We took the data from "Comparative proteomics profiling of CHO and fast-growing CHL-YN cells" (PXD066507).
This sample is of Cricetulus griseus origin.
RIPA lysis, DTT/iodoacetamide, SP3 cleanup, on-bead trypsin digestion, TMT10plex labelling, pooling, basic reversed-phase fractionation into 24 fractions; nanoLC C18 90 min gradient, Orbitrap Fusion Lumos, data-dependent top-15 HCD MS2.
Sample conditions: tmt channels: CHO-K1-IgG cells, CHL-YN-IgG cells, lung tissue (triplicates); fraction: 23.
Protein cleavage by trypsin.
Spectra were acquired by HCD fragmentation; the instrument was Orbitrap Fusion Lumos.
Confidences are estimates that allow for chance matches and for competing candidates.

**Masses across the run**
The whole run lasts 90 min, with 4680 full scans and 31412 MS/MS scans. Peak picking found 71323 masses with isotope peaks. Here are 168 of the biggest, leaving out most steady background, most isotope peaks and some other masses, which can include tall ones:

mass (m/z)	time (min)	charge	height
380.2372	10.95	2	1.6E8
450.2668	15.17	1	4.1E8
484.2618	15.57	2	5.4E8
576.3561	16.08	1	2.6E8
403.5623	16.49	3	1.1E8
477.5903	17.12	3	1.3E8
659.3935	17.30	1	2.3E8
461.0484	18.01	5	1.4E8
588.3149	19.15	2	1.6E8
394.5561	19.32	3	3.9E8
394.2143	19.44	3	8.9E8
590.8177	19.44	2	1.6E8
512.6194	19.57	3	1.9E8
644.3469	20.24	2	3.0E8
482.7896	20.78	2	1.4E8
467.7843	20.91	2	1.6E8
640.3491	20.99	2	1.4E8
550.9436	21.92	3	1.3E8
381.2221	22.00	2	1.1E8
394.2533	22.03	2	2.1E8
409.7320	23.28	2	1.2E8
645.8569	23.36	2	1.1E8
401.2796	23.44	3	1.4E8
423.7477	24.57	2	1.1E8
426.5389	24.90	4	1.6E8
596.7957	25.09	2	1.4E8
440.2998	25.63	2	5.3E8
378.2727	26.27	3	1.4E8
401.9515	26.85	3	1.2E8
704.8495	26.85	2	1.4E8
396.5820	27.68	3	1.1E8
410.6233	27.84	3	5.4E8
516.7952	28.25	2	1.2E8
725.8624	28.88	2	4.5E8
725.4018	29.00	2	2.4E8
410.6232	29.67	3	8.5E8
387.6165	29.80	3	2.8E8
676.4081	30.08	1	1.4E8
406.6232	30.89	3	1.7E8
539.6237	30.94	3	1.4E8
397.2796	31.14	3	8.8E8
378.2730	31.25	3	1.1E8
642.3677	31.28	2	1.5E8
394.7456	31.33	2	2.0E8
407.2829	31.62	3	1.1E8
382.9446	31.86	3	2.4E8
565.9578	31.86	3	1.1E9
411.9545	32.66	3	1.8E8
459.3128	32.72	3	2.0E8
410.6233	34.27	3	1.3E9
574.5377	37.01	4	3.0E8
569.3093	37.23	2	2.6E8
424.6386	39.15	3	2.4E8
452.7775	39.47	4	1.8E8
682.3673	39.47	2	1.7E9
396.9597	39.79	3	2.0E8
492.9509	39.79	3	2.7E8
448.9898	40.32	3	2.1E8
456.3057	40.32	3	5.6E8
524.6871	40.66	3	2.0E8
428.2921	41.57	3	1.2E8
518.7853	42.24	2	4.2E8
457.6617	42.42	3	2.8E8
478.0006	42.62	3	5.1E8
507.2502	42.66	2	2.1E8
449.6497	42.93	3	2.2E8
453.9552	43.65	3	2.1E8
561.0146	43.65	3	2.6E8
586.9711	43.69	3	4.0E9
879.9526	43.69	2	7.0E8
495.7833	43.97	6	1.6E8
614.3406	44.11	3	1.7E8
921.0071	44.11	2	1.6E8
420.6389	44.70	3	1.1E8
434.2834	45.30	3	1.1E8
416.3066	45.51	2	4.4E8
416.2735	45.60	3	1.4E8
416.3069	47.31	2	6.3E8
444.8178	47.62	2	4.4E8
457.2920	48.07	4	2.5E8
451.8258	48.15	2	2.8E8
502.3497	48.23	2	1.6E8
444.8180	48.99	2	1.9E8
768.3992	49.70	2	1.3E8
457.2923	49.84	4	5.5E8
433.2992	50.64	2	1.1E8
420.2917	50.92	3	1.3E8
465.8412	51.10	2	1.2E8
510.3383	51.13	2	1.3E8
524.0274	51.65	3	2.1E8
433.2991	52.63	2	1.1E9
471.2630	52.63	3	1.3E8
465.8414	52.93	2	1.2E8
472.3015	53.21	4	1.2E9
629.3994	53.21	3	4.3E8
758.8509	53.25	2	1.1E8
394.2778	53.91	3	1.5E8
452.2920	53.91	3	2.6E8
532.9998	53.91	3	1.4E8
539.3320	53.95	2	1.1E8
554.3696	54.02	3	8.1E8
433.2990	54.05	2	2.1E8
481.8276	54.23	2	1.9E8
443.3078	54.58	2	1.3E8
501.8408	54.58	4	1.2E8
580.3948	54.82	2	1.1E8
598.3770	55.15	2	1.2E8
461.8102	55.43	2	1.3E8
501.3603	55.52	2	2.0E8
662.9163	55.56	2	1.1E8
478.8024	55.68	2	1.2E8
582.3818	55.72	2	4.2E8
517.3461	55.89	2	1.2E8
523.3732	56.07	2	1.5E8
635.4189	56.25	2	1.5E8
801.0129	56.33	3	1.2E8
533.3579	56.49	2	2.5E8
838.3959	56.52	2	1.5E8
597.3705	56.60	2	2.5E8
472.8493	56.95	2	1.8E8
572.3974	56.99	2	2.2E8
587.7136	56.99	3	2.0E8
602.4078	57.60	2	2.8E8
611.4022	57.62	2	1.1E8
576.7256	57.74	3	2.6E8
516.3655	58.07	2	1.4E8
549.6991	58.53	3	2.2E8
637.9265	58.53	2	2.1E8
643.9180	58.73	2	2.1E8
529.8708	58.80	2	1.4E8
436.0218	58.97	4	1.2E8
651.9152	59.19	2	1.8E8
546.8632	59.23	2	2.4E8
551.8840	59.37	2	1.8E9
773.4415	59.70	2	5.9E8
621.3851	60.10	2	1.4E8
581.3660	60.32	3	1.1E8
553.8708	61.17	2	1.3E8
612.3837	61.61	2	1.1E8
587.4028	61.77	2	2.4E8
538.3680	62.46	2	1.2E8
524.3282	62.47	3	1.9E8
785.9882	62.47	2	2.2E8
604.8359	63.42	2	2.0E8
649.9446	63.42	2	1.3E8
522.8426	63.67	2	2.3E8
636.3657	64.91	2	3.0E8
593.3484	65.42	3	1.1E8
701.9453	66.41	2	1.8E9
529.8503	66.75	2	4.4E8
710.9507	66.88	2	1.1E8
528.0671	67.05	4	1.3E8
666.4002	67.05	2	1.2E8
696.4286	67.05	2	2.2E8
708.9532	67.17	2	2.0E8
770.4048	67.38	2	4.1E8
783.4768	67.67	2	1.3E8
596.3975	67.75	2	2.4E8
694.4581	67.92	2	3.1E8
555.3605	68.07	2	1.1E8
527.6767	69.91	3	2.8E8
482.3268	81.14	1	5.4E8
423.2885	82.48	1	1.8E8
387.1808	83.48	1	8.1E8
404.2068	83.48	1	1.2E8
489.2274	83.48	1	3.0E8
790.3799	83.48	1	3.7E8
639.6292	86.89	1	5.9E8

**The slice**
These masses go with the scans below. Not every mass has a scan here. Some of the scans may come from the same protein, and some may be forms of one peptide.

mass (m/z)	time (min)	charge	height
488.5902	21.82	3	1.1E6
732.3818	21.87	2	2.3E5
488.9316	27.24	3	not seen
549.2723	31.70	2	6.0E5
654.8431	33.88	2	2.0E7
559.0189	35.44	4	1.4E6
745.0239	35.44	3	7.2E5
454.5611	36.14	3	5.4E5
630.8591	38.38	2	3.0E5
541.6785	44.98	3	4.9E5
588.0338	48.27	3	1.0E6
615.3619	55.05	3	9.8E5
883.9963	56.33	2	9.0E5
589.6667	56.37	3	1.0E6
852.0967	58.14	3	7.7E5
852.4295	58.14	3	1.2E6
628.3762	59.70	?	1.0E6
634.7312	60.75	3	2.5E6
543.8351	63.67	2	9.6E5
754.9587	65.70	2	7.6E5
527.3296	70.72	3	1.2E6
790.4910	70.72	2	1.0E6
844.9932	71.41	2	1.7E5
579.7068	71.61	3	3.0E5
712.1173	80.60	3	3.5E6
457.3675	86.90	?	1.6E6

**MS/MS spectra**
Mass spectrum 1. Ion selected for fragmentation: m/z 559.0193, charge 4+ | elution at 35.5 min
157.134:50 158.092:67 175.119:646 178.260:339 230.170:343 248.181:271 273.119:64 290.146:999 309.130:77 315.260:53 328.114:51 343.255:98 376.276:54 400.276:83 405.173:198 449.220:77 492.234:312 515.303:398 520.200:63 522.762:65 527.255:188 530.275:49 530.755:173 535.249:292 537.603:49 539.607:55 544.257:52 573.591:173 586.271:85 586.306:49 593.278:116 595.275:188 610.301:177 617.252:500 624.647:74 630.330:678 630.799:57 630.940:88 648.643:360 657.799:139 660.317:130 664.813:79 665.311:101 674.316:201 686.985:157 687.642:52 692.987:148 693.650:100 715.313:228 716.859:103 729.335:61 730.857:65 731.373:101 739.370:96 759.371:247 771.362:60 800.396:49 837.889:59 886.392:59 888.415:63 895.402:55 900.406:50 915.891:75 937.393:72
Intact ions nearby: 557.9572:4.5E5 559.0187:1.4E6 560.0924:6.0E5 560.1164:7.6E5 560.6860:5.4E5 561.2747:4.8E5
Possible identities:
1. (tmt)-LGDDEERESSLRPDDDR - confident, 99%
Ions assigned:
y_2: 290.146
b_4: 630.330
y_1: 175.119
y_5: 617.252
b_3: 515.303
b_15^3: 648.643
cleaved tag: 230.170
y_12^3: 492.234
y_13^3: 535.249
b_5: 759.371
b_10^2: 674.316
y_3: 405.173
y_10^2: 595.275
b_14^3: 610.301
y_14^3: 573.591
y_9^2: 530.755
b_16^3: 686.985
a_5: 731.373
b_10-H2O^2: 665.311
b_1: 343.255
y_16^3: 630.940
y_10-H2O^2: 586.271
b_2: 400.276
y_11-NH3^2: 664.813
y_11^3: 449.220
y_5^2: 309.130
y_16-NH3^2: 937.393
y_1-NH3: 158.092
b_7^2: 522.762
b_11^2: 730.857
y_2-NH3: 273.119
b_6: 888.415
y_4: 520.200
y_12-NH3^2: 729.335
b_9^2: 630.799
b_12^3: 539.607
a_1: 315.260
int(PDD): 328.114
b_12-NH3^2: 800.396

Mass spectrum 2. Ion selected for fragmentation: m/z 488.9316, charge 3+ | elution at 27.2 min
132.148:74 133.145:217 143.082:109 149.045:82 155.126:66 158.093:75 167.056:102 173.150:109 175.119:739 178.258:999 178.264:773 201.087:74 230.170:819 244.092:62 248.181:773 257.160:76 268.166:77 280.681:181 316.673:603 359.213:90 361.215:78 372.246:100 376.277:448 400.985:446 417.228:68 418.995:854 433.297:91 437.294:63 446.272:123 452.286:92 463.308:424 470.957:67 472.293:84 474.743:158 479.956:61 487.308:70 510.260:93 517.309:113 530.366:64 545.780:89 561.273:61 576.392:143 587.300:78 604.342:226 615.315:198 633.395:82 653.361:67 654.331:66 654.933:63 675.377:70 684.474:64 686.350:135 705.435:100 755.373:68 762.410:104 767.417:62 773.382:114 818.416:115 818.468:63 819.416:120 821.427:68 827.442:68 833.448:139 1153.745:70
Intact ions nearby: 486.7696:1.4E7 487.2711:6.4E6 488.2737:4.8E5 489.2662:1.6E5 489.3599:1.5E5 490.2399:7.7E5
Possible identities:
1. (tmt)-RMDASASAATVR - confident, 99%
Ions assigned:
cleaved tag: 230.170
y_1: 175.119
b_3^2: 316.673
y_6: 604.342
b_3-NH3: 615.315
b_7^2: 474.743
y_9: 833.448
b_4-NH3: 686.350
y_4: 446.272
b_5-NH3: 773.382
b_2: 517.309
y_8: 762.410
b_8^2: 510.260
b_9^2: 545.780
b_10-H2O^2: 587.300
y_2-NH3: 257.160
y_1-NH3: 158.093
y_7: 675.377
y_9^2: 417.228

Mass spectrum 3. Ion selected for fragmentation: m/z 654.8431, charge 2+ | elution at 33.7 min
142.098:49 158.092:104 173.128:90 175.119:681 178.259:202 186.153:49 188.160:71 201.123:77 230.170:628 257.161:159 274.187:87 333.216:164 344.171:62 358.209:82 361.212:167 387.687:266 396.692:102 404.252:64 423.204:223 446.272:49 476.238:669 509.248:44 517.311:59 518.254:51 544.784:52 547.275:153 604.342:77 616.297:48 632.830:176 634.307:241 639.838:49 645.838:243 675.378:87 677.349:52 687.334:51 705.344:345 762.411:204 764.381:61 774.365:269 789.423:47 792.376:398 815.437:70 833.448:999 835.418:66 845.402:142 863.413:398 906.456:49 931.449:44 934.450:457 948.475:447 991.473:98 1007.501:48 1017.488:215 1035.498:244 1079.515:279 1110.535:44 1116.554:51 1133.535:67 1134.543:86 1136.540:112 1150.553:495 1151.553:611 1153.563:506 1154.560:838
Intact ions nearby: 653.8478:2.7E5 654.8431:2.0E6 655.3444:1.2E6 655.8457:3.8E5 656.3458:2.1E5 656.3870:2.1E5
Relative to scan 2, this peptide measures about 156.10 Da lighter. The peaks in common include that scan's y_1, y_4, y_6, y_7, y_8 and y_9. Shifted by that mass: that scan's b_2 to 361.212 (b_1 here).
Possible identities:
1. (tmt)-MDASASAATVR - confident, 99%
Ions assigned:
y_9: 833.448
y_1: 175.119
b_2: 476.238
cleaved tag: 230.170
b_8: 934.450
y_10: 948.475
b_6: 792.376
b_7: 863.413
b_5: 705.344
b_6-H2O: 774.365
b_9: 1035.498
precursor-H2O^2: 645.838
b_4: 634.307
b_9-H2O: 1017.488
y_8: 762.411
b_1: 361.212
a_1: 333.216
y_2-NH3: 257.161
b_3: 547.275
b_7-H2O: 845.402
y_1-NH3: 158.092
int(TV-CO): 173.128
y_7: 675.378
y_2: 274.187
y_3-NH3: 358.209
y_6: 604.342
int(TV): 201.123
y_9-H2O: 815.437
a_7: 835.418
a_6: 764.381
y_5: 517.311
a_5: 677.349
b_10-H2O: 1116.554
b_5-H2O: 687.334
a_8: 906.456
y_4: 446.272
a_9: 1007.501
b_4-H2O: 616.297
y_10-NH3: 931.449

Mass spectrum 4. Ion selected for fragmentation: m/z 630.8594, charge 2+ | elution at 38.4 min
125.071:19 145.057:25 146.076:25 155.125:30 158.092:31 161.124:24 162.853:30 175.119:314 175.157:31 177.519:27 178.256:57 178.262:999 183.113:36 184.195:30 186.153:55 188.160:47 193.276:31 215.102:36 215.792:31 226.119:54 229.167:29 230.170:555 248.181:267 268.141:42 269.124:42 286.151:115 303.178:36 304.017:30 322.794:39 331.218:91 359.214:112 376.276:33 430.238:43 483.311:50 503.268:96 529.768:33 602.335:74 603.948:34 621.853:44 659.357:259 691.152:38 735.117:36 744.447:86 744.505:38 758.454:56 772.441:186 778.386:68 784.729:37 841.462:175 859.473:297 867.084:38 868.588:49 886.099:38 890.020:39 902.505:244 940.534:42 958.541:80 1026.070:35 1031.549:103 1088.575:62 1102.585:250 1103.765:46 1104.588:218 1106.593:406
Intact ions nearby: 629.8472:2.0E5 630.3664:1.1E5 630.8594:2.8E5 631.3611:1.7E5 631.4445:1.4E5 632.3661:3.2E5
Possible identities:
1. (tmt)-EGSVGLSVQR - confident, 99%
Ions assigned:
cleaved tag: 230.170
y_1: 175.119
b_7: 859.473
b_5: 659.357
y_9: 902.505
b_6: 772.441
b_7-H2O: 841.462
y_2-NH3: 286.151
b_1: 359.214
b_3: 503.268
a_1: 331.218
a_6: 744.447
b_8: 958.541
b_4: 602.335
y_7: 758.454
precursor-H2O^2: 621.853
b_8-H2O: 940.534
y_2: 303.178
y_1-NH3: 158.092

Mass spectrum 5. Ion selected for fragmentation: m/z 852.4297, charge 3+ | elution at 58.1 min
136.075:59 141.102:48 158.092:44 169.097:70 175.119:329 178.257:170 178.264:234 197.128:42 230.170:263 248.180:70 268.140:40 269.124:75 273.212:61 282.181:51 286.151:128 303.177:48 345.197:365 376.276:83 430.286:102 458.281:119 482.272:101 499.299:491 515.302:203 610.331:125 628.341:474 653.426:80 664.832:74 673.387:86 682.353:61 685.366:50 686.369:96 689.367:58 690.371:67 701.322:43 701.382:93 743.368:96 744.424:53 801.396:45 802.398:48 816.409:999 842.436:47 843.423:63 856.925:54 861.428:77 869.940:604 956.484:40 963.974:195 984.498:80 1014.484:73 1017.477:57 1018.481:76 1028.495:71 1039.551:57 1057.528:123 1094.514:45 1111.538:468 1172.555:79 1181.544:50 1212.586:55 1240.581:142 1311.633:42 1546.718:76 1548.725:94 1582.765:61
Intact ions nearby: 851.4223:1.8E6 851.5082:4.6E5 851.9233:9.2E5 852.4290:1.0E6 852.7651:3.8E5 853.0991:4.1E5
Possible identities:
1. (tmt)-DLGWDPALERDTNVDEPVQR isolated at M+1 - confident, 99%
Ions assigned:
b_5: 816.409
y_15^2: 869.940
y_4: 499.299
y_5: 628.341
b_1: 345.197
y_1: 175.119
cleaved tag: 230.170
b_3: 515.302
b_15^2: 963.974
y_2-NH3: 286.151
y_5-H2O: 610.331
y_9: 1057.528
b_2: 458.281
a_2: 430.286
y_4-NH3: 482.272
y_6: 743.368
b_4: 701.382
a_4: 673.387
b_7: 984.498
y_10: 1172.555
y_15-NH3^2: 861.428
y_11^2: 664.832
b_16^2: 1028.495
int(PA): 169.097
int(PALERD): 682.353
b_13^2: 856.925
int(PAL): 282.181
y_2: 303.177
int(PA-CO): 141.102
y_7: 842.436
y_1-NH3: 158.092
y_11-NH3: 1311.633
int(PV): 197.128
y_8: 956.484

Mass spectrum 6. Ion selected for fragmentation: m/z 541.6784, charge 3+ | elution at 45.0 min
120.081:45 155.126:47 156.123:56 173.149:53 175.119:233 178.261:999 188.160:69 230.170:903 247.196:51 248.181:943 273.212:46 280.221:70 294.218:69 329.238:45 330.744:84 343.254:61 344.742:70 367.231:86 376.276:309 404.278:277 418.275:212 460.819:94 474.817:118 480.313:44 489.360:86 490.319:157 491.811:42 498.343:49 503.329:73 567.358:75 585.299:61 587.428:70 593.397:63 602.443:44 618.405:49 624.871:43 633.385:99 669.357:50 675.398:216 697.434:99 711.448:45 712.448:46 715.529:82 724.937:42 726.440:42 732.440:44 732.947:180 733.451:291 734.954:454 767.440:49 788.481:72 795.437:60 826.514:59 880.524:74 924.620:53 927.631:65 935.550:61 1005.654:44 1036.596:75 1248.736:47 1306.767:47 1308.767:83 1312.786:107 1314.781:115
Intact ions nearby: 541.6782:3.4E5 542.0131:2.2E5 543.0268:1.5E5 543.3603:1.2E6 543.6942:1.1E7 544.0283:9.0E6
Possible identities:
1. (tmt)-K(tmt)TFLGQNK(tmt) - confident, 99%
Ions assigned:
cleaved tag: 230.170
y_1: 376.276
y_4: 675.398
b_3^2: 418.275
y_2: 490.319
b_4^2: 474.817
b_6^2: 567.358
y_7: 1036.596
b_5^2: 503.329
y_5: 788.481
b_2^2: 344.742
b_1: 587.428
b_1^2: 294.218
y_6: 935.550
imm. F: 120.081
b_5: 1005.654

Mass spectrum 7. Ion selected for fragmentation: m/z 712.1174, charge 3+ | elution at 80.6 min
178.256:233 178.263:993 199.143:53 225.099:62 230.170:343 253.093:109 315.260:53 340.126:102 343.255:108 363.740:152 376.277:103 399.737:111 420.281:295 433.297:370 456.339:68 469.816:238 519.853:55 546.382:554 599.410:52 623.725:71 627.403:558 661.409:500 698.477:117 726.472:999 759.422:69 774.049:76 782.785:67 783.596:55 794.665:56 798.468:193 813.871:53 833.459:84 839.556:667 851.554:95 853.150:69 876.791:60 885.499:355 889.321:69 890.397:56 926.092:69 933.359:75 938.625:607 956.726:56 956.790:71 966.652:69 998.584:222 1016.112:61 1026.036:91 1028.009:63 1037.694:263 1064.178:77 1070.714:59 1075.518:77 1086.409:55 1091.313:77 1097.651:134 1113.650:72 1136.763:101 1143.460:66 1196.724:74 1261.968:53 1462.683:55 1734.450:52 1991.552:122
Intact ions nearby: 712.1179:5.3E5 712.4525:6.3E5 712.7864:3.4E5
Possible identities:
1. (tmt)-LLGNVIVVVLSHDLGK(tmt) - confident, 99%
Ions assigned:
b_5: 726.472
b_6: 839.556
b_7: 938.625
b_4: 627.403
y_3: 546.382
y_4: 661.409
y_2: 433.297
y_6: 885.499
cleaved tag: 230.170
b_8: 1037.694
y_7: 998.584
y_5: 798.468
y_8: 1097.651
a_5: 698.477
y_5^2: 399.737
int(HD): 253.093
b_1: 343.255
y_1: 376.277
int(SHD): 340.126
b_9: 1136.763
y_9: 1196.724
b_2: 456.339
int(SH): 225.099
a_1: 315.260
int(VV): 199.143
a_4: 599.410

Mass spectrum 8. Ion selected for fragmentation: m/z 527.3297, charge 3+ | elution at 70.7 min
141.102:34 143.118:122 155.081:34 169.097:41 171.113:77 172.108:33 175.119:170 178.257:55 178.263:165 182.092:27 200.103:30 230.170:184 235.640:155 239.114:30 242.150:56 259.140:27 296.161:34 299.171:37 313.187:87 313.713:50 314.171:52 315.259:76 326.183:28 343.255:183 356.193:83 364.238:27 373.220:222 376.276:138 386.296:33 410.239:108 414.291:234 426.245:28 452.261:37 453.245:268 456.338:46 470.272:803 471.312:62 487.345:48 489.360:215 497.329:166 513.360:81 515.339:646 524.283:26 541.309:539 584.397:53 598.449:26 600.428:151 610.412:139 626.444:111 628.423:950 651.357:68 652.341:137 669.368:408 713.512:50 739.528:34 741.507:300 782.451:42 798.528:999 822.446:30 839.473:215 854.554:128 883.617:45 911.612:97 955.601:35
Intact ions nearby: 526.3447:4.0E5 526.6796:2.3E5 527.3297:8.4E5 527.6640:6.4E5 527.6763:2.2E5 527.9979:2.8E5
Possible identities:
1. (tmt)-LATLLGLQAPPTR - confident, 99%
Ions assigned:
b_6: 798.528
b_4: 628.423
y_4: 470.272
b_3: 515.339
y_5: 541.309
y_6: 669.368
b_5: 741.507
y_4-NH3: 453.245
b_2: 414.291
y_3: 373.220
y_8: 839.473
cleaved tag: 230.170
b_1: 343.255
y_1: 175.119
b_3-H2O: 497.329
y_4^2: 235.640
a_4: 600.428
b_4-H2O: 610.412
y_6-NH3: 652.341
int(LG-CO): 143.118
int(LQAP): 410.239
b_7: 911.612
int(LQA): 313.187
y_3-NH3: 356.193
int(LG): 171.113
a_1: 315.259
y_6-H2O: 651.357
int(LQ): 242.150
a_5: 713.512
a_3: 487.345
a_7: 883.617
y_7: 782.451
int(AP): 169.097
int(GLQ): 299.171
y_4-H2O: 452.261
int(AP-CO): 141.102
int(PPT): 296.161
int(QA-CO): 172.108
a_2: 386.296
y_8-NH3: 822.446
int(QA): 200.103
y_6-H2O^2: 326.183
y_2-NH3: 259.140
y_5-NH3: 524.283

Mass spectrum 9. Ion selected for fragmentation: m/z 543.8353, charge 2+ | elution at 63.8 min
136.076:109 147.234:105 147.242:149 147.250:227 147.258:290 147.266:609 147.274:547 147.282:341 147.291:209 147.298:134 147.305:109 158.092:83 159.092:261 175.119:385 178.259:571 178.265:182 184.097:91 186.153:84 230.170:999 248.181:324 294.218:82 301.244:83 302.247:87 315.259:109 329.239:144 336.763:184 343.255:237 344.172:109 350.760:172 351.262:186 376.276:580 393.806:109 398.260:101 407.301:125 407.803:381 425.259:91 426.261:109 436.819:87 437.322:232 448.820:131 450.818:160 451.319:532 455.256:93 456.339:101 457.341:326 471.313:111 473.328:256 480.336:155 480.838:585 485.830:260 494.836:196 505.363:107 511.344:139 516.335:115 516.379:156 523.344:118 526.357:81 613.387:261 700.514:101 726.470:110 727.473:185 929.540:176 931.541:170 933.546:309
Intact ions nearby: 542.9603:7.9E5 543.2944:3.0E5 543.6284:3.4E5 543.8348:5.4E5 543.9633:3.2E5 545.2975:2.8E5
Possible identities:
1. (tmt)-GLAAALWR - possible, 60%
Ions assigned:
cleaved tag: 230.170
y_1: 175.119
b_5: 613.387
imm. W: 159.092
b_3: 471.313
b_6: 726.470
y_2-NH3: 344.172
y_1-NH3: 158.092

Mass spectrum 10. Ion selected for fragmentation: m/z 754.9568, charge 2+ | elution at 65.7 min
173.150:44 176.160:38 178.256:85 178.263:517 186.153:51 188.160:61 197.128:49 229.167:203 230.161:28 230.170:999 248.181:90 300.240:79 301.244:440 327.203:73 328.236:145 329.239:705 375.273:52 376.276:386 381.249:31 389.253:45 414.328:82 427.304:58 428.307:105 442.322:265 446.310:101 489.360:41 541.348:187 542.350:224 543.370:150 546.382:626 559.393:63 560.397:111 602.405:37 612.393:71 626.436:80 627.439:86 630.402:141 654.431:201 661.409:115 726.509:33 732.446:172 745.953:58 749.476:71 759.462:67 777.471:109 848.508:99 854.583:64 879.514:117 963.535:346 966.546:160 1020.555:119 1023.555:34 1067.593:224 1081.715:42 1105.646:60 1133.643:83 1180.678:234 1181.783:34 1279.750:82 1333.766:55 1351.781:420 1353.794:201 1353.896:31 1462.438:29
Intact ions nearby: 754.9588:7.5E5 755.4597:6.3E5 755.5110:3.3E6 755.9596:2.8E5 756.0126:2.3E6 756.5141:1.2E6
Possible identities:
1. (tmt)-VITSFADGLK(tmt) - confident, 99%
Ions assigned:
cleaved tag: 230.170
b_1: 329.239
y_3: 546.382
a_1: 301.244
y_1: 376.276
b_7: 963.535
b_2: 442.322
y_9: 1180.678
y_8: 1067.593
y_5: 732.446
y_7: 966.546
b_3: 543.370
b_4: 630.402
b_8: 1020.555
y_6: 879.514
y_4: 661.409
b_5: 777.471
b_6: 848.508
b_9: 1133.643
a_2: 414.328
b_4-H2O: 612.393
a_5: 749.476
b_5-H2O: 759.462
a_9: 1105.646
precursor-H2O^2: 745.953
y_2: 489.360
a_4: 602.405

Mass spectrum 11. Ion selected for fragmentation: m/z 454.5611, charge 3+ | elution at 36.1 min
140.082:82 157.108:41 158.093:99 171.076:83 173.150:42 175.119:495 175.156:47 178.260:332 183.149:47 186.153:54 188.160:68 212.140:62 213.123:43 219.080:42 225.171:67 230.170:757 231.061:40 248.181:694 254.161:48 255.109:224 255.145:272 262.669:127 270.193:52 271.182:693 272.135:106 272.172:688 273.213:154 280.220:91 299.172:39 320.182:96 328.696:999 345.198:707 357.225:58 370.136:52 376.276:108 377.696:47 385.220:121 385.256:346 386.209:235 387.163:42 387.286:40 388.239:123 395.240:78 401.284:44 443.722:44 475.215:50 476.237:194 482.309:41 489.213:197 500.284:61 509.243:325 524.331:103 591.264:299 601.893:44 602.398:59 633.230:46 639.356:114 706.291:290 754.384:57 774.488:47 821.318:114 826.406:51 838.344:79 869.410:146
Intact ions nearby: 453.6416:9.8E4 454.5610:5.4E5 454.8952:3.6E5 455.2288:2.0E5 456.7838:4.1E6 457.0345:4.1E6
Possible identities:
1. (tmt)-N(deam)MDDDRIPR - confident, 99%
Ions assigned:
y_5^2: 328.696
cleaved tag: 230.170
b_1: 345.198
y_4^2: 271.182
y_2: 272.172
y_1: 175.119
y_3: 385.256
y_8^2: 509.243
b_3: 591.264
b_4: 706.291
y_2-NH3: 255.145
y_6^2: 386.209
b_6^2: 489.213
b_2: 476.237
y_7-NH3: 869.410
y_4-NH3^2: 262.669
int(DRI): 385.220
b_5: 821.318
y_5-NH3: 639.356
int(DR): 272.135
y_4-NH3: 524.331
y_1-NH3: 158.093
y_5-NH3^2: 320.182
y_6-NH3: 754.384
int(RI): 270.193
y_2-H2O: 254.161
y_6-NH3^2: 377.696
y_7^2: 443.722
int(DDR): 387.163
y_1-H2O: 157.108
int(DD): 231.061

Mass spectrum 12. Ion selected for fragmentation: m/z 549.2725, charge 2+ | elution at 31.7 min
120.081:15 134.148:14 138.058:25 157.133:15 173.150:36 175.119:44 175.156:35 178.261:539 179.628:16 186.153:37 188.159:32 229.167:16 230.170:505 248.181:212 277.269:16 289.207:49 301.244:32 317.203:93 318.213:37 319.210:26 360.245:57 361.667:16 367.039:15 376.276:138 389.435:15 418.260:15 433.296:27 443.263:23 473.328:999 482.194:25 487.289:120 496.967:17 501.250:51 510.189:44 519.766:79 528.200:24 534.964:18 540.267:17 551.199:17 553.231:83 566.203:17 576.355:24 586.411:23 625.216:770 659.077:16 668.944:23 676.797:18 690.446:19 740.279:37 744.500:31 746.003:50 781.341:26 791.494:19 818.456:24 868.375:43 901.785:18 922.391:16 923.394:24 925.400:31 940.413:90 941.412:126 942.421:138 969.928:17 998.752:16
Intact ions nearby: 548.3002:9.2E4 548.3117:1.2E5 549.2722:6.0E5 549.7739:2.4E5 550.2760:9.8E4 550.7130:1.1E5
Possible identities: no reliable match

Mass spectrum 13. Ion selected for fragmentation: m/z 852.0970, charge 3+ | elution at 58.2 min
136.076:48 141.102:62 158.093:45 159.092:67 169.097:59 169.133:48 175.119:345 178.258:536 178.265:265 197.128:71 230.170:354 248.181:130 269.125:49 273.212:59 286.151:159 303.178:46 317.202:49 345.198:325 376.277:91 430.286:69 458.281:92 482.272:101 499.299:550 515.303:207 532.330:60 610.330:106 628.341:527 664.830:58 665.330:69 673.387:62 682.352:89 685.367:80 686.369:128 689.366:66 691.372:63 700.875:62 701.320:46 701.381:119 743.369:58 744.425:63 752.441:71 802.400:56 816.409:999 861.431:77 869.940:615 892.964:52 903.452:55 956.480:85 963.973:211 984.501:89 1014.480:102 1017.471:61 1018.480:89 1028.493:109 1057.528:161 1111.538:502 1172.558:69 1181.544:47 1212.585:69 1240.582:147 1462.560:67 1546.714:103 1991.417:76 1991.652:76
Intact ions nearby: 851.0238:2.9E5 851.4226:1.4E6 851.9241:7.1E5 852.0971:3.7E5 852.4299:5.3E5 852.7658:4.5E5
Possible identities:
1. (tmt)-DLGWDPALERDTNVDEPVQR - confident, 99%
Ions assigned:
b_5: 816.409
y_15^2: 869.940
y_4: 499.299
y_5: 628.341
cleaved tag: 230.170
y_1: 175.119
b_1: 345.198
b_15^2: 963.973
b_3: 515.303
y_9: 1057.528
y_2-NH3: 286.151
b_4: 701.381
b_16^2: 1028.493
y_5-H2O: 610.330
y_4-NH3: 482.272
b_2: 458.281
b_7: 984.501
int(PALERD): 682.352
y_8: 956.480
y_15-NH3^2: 861.431
int(PV): 197.128
y_10: 1172.558
y_11^2 iso1: 665.330
a_2: 430.286
imm. W: 159.092
int(PA-CO): 141.102
a_4: 673.387
int(PA): 169.097
y_6: 743.369
y_11^2: 664.830
a_1: 317.202
int(PV-CO): 169.133
y_2: 303.178
y_1-NH3: 158.093

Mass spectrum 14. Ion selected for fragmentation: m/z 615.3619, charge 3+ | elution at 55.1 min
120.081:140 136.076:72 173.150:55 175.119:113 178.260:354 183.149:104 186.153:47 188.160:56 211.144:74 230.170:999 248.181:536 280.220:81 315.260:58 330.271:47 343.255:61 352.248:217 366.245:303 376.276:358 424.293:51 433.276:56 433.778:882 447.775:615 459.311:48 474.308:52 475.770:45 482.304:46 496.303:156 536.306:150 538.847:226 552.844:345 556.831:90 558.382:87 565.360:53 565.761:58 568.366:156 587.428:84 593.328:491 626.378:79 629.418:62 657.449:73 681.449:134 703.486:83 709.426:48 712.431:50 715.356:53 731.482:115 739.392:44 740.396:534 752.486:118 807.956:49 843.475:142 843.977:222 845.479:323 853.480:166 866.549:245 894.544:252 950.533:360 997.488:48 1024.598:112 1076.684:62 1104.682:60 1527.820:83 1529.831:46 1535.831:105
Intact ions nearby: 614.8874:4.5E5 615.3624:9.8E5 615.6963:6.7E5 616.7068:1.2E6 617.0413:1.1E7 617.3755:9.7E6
Possible identities:
1. (tmt)-K(tmt)GSYPLFGC(cam)K(tmt) - confident, 99%
Ions assigned:
cleaved tag: 230.170
b_4^2: 447.775
y_4: 740.396
y_3: 593.328
y_6: 950.533
y_1: 376.276
b_6^2: 552.844
b_3^2: 366.245
b_4: 894.544
a_4: 866.549
y_5: 853.480
b_5^2: 496.303
y_2: 536.306
imm. F: 120.081
b_3: 731.482
b_1: 587.428
a_3: 703.486
b_7^2: 626.378
imm. Y: 136.076
a_6: 1076.684
b_6: 1104.682
y_6^2: 475.770

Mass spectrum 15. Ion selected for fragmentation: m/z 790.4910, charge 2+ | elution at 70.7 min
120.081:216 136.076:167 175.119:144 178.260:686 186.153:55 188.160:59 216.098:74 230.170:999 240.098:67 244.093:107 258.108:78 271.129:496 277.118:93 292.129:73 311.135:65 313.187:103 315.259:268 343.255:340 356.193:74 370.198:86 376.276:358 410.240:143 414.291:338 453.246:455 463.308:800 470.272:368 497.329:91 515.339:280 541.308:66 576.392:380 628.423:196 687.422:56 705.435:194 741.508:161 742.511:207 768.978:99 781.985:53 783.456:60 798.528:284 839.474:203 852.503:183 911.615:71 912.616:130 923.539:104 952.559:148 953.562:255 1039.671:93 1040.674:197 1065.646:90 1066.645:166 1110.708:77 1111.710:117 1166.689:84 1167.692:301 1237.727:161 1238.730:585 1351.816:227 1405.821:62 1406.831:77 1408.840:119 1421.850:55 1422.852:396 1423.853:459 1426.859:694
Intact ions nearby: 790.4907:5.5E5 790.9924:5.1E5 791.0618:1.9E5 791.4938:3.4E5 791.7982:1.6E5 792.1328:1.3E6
Same neutral mass as scan 8, at another charge and at about the same time. The peaks in common include that scan's b_4, b_5, b_6, b_7, y_1, y_4, y_5 and y_8.
Possible identities:
1. (tmt)-LATLLGLQAPPTR - confident, 99%
Ions assigned:
cleaved tag: 230.170
y_4-NH3: 453.246
y_4: 470.272
b_1: 343.255
b_2: 414.291
b_6: 798.528
b_3: 515.339
a_1: 315.259
y_8: 839.474
b_4: 628.423
b_5: 741.508
y_12: 1237.727
y_9: 952.559
y_1: 175.119
int(LQAP): 410.240
int(LQA): 313.187
b_8: 1039.671
b_3-H2O: 497.329
y_10: 1065.646
y_11: 1166.689
b_9: 1110.708
y_3-NH3: 356.193
b_7: 911.615
y_5: 541.308
precursor-NH3^2: 781.985

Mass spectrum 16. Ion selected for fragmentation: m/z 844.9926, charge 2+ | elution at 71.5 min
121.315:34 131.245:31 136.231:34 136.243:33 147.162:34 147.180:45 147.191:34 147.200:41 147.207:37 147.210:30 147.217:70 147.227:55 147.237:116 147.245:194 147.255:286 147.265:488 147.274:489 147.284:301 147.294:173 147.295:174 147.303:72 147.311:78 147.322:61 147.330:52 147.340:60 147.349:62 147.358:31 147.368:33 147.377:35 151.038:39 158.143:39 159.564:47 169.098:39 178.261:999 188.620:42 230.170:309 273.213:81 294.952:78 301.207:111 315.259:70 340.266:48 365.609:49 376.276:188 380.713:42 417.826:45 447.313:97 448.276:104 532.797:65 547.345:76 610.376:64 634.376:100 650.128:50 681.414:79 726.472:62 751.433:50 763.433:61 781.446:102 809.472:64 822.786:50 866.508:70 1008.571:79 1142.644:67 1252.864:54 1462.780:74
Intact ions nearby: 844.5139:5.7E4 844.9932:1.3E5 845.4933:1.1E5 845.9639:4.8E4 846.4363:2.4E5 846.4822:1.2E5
Possible identities:
1. (tmt)-AFVSFVQAYAK(tmt) - confident, 99%
Ions assigned:
cleaved tag: 230.170
y_1: 376.276
b_1: 301.207
b_2: 448.276
b_5: 781.446
b_4: 634.376
y_2: 447.313
a_1: 273.213
b_7: 1008.571
y_4: 681.414
b_3: 547.345
y_8: 1142.644
y_3: 610.376
y_5: 809.472
b_5-H2O: 763.433

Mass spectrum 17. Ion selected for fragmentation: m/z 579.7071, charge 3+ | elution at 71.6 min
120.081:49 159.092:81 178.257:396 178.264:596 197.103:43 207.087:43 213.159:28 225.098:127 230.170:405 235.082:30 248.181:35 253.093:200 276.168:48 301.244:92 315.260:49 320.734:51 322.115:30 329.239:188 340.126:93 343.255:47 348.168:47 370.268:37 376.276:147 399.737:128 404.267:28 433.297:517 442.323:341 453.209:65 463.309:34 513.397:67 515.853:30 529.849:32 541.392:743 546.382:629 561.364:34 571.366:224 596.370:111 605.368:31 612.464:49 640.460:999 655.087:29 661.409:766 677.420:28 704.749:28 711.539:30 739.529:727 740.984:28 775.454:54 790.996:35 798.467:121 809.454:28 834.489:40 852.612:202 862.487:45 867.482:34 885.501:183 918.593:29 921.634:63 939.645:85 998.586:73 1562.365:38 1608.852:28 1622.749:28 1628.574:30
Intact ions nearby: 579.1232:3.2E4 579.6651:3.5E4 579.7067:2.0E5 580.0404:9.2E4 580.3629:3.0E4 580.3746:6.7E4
Against scan 7, this peptide measures about 397.23 Da lighter. Recurring here: scan 7's y_1, y_2, y_3, y_4, y_5, y_5^2, y_6 and y_7. Shifted by that mass: that scan's b_5 to 329.239 (b_1 here), b_6 to 442.323 (b_2 here), b_7 to 541.392 (b_3 here), b_8 to 640.460 (b_4 here), b_9 to 739.529 (b_5 here).
Possible identities:
1. (tmt)-VIVVVLSHDLGK(tmt) - confident, 99%
Ions assigned:
b_4: 640.460
y_4: 661.409
b_3: 541.392
b_5: 739.529
y_3: 546.382
y_2: 433.297
cleaved tag: 230.170
b_2: 442.323
b_6: 852.612
int(HD): 253.093
b_1: 329.239
y_6: 885.501
y_1: 376.276
y_5^2: 399.737
int(SH): 225.098
y_5: 798.467
b_9^2: 596.370
int(SHD): 340.126
a_1: 301.244
b_7: 939.645
y_7: 998.586
a_3: 513.397
int(LSHD): 453.209
b_7-H2O: 921.634
a_4: 612.464
int(SH-H2O): 207.087
int(SH-CO): 197.103
y_6-H2O: 867.482
b_8-H2O^2: 529.849
int(SHD-H2O): 322.115
a_5: 711.539
int(IV): 213.159

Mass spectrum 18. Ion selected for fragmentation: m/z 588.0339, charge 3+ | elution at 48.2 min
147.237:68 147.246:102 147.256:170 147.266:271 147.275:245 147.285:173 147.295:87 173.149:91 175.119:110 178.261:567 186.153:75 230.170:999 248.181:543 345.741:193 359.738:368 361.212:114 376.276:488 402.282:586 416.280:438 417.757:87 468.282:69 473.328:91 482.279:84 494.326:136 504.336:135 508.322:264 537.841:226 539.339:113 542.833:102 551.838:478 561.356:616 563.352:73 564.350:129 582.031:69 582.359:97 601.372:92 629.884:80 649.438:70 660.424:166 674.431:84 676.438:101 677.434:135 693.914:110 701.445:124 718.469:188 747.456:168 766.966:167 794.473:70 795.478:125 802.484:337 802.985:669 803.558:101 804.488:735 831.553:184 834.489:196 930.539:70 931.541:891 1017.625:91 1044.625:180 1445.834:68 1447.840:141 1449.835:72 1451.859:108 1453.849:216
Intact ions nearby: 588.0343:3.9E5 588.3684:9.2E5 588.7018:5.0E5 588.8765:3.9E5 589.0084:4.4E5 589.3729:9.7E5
Possible identities:
1. (tmt)-MK(tmt)LPSSVGQK(tmt) - confident, 99%
Ions assigned:
cleaved tag: 230.170
y_7: 931.541
y_3: 561.356
y_1: 376.276
b_6^2: 551.838
b_3^2: 416.280
b_2^2: 359.738
b_5^2: 508.322
y_6: 834.489
b_2: 718.469
b_3: 831.553
y_8: 1044.625
y_5: 747.456
y_4: 660.424
y_2: 504.336
y_9^2: 701.445
b_1: 361.212
b_9^2: 693.914
b_6-H2O^2: 542.833
a_3: 803.558
precursor-NH3^3: 582.359
b_7^2: 601.372
b_8^2: 629.884
precursor-H2O^3: 582.031

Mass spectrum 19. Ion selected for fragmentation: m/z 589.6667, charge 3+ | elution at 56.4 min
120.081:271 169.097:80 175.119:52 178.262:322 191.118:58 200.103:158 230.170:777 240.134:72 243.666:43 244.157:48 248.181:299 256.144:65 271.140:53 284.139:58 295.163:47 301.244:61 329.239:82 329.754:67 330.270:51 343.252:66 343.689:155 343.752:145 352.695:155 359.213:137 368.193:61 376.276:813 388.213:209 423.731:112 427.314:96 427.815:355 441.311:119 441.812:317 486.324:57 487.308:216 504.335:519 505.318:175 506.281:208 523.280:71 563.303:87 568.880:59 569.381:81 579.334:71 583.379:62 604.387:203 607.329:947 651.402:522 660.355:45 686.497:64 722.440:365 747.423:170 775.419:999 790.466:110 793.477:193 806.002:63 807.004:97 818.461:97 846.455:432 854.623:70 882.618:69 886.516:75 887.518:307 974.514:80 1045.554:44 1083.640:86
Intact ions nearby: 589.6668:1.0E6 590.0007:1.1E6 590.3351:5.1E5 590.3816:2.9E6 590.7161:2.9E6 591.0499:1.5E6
Possible identities:
1. (tmt)-EFTPAAQAAFQK(tmt) - confident, 99%
Ions assigned:
b_5: 775.419
b_3: 607.329
y_1: 376.276
cleaved tag: 230.170
y_3: 651.402
y_2: 504.335
b_6: 846.455
y_4: 722.440
imm. F: 120.081
y_2-NH3: 487.308
b_2: 506.281
y_5: 793.477
a_5: 747.423
int(AQ): 200.103
b_1: 359.213
a_6: 818.461
int(PA): 169.097
b_7: 974.514
int(PAA): 240.134
a_3: 579.334
int(PAAQ): 368.193
y_2-H2O: 486.324
int(AAQ): 271.140
y_2-NH3^2: 244.157
b_8: 1045.554
Probably mixed in: (tmt)-VK(tmt)PVPWVEK(tmt)/3 at m/z 590.38, with y_2 505.318, y_3 604.387, b_2 686.497, y_4 790.466, b_4 882.618, y_5 887.518, y_7 1083.640

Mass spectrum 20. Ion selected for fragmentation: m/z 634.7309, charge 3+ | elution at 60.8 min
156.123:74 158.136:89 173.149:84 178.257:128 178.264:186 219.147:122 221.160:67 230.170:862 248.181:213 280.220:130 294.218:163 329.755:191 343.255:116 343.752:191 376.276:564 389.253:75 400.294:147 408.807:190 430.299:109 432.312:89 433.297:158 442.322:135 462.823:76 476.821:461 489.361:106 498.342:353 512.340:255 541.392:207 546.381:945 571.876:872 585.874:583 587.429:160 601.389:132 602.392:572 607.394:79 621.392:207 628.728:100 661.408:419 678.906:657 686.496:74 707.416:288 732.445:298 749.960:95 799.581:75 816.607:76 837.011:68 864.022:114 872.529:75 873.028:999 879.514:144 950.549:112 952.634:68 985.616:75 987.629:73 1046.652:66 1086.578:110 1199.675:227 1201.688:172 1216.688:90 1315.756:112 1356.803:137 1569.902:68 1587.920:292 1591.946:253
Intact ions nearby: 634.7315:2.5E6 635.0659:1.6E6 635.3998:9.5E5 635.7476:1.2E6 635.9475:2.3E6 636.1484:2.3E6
Possible identities:
1. (tmt)-K(tmt)VIH(ox)AFADGLK(tmt) - probable, 90%
Ions assigned:
y_3: 546.381
cleaved tag: 230.170
b_8^2: 678.906
b_6^2: 585.874
y_1: 376.276
b_4^2: 476.821
y_4: 661.408
y_5: 732.445
b_9^2: 707.416
b_5^2: 512.340
b_7^2: 621.392
b_2^2: 343.752
b_1^2: 294.218
b_1: 587.429
b_3^2: 400.294
y_6: 879.514
b_8: 1356.803
y_7: 950.549
y_10: 1315.756
y_8-NH3: 1086.578
y_2: 489.361
precursor-H2O^3: 628.728
y_9: 1216.688
b_3: 799.581
b_2: 686.496
b_4: 952.634

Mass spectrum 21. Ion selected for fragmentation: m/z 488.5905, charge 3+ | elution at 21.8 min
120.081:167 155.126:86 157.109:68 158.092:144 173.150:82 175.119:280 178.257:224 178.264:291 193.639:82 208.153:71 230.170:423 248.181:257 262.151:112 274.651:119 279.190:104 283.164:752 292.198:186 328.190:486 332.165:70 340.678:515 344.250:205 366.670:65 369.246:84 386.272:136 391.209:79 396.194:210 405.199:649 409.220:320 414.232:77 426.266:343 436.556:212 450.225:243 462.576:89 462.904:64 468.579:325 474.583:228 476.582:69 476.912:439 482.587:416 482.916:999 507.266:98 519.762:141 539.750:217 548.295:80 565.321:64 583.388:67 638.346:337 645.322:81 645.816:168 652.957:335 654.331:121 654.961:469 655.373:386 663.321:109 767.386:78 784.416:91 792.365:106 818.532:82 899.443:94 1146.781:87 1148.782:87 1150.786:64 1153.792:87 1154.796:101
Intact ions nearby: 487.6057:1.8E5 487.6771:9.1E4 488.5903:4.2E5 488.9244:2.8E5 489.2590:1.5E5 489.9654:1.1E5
Possible identities:
1. (tmt)-RGPDEDRFSR - confident, 99%
Ions assigned:
precursor-NH3^3: 482.916
y_4^2: 283.164
y_6^2: 405.199
y_5^2: 340.678
b_4^2: 328.190
cleaved tag: 230.170
precursor-H2O^3: 482.587
b_4: 655.373
b_2-NH3: 426.266
b_4-NH3: 638.346
y_3: 409.220
y_1: 175.119
b_6^2: 450.225
y_9^2: 539.750
y_6-H2O^2: 396.194
imm. F: 120.081
y_1-NH3: 158.092
b_7-NH3^2: 519.762
b_1: 386.272
y_4-NH3^2: 274.651
y_2: 262.151
y_5-NH3: 663.321
y_6-NH3: 792.365
b_6: 899.443
b_5: 784.416
b_1^2: 193.639
b_9^2: 645.322
y_4-NH3: 548.295
y_3-H2O: 391.209
b_5-NH3: 767.386
y_5-NH3^2: 332.165
y_1-H2O: 157.109
y_4: 565.321

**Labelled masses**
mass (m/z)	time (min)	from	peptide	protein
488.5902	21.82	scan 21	(tmt)-RGPDEDRFSR	Eif3a
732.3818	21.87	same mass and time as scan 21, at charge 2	(tmt)-RGPDEDRFSR	Eif3a
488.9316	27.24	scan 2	(tmt)-RMDASASAATVR	Aflatoxin B1 aldehyde reductase member 2 isoform X2 (A0A8C2M8R7)
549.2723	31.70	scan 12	unlabelled	-
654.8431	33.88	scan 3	(tmt)-MDASASAATVR	Aflatoxin B1 aldehyde reductase member 2 isoform X2 (A0A8C2M8R7)
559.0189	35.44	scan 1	(tmt)-LGDDEERESSLRPDDDR	Eif3a
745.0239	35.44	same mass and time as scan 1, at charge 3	(tmt)-LGDDEERESSLRPDDDR	Eif3a
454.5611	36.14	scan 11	(tmt)-N(deam)MDDDRIPR	Eif3a
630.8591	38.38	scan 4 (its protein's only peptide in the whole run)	(tmt)-EGSVGLSVQR	Cdc7 (rests on one peptide)
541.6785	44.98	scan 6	(tmt)-K(tmt)TFLGQNK(tmt)	RUN and FYVE domain containing 3 (A0A8C2MTI0)
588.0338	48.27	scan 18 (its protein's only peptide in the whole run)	(tmt)-MK(tmt)LPSSVGQK(tmt)	DNA methyltransferase 1-associated protein 1 (A0A061II82) (rests on one peptide)
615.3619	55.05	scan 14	(tmt)-K(tmt)GSYPLFGC(cam)K(tmt)	Rnmt
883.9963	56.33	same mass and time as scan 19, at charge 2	(tmt)-EFTPAAQAAFQK(tmt)	Olfactory receptor 52Z1-like protein (A0A061I7G5)
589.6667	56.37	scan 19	(tmt)-EFTPAAQAAFQK(tmt)	Olfactory receptor 52Z1-like protein (A0A061I7G5)
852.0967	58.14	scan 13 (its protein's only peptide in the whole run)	(tmt)-DLGWDPALERDTNVDEPVQR	Ras association domain-containing protein 1 (A0A8C2MQ03) (rests on one peptide)
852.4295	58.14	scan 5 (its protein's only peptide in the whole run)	(tmt)-DLGWDPALERDTNVDEPVQR isolated at M+1	Ras association domain-containing protein 1 (A0A8C2MQ03) (rests on one peptide)
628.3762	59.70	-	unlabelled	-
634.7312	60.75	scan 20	(tmt)-K(tmt)VIH(ox)AFADGLK(tmt)	Olfactory receptor 52Z1-like protein (A0A061I7G5)
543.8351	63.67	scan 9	(tmt)-GLAAALWR (uncertain)	Ubiquinol-cytochrome-c reductase complex assembly factor 1 isoform X3 (A0A9J7G822), if the peptide is right
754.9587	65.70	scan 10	(tmt)-VITSFADGLK(tmt)	Olfactory receptor 52Z1-like protein (A0A061I7G5)
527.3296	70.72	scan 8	(tmt)-LATLLGLQAPPTR	Eif3a
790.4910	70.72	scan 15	(tmt)-LATLLGLQAPPTR	Eif3a
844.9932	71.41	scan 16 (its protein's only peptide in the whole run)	(tmt)-AFVSFVQAYAK(tmt)	Ddx55 (rests on one peptide)
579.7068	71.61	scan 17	(tmt)-VIVVVLSHDLGK(tmt)	Olfactory receptor 52Z1-like protein (A0A061I7G5)
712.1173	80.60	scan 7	(tmt)-LLGNVIVVVLSHDLGK(tmt)	Olfactory receptor 52Z1-like protein (A0A061I7G5)
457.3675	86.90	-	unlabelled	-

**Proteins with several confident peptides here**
- Scans 1, 8, 11, 15 and 21: 4 peptides of Eukaryotic translation initiation factor 3 subunit A (Eif3a, A0A8C2LEX6). These scans cover residues 355-367, 940-956, 970-979 and 1132-1140 of its 1361 residues.
- Scans 2 and 3: 2 peptides of Aflatoxin B1 aldehyde reductase member 2 isoform X2 (LOC100751755, A0A8C2M8R7). These scans cover residues 58-69 of its 367 residues.
- Scans 7, 10, 17, 19 and 20: 5 peptides of Olfactory receptor 52Z1-like protein (H671_3g10101, A0A061I7G5). These scans cover residues 67-77, 106-133 and 218-227 of its 706 residues.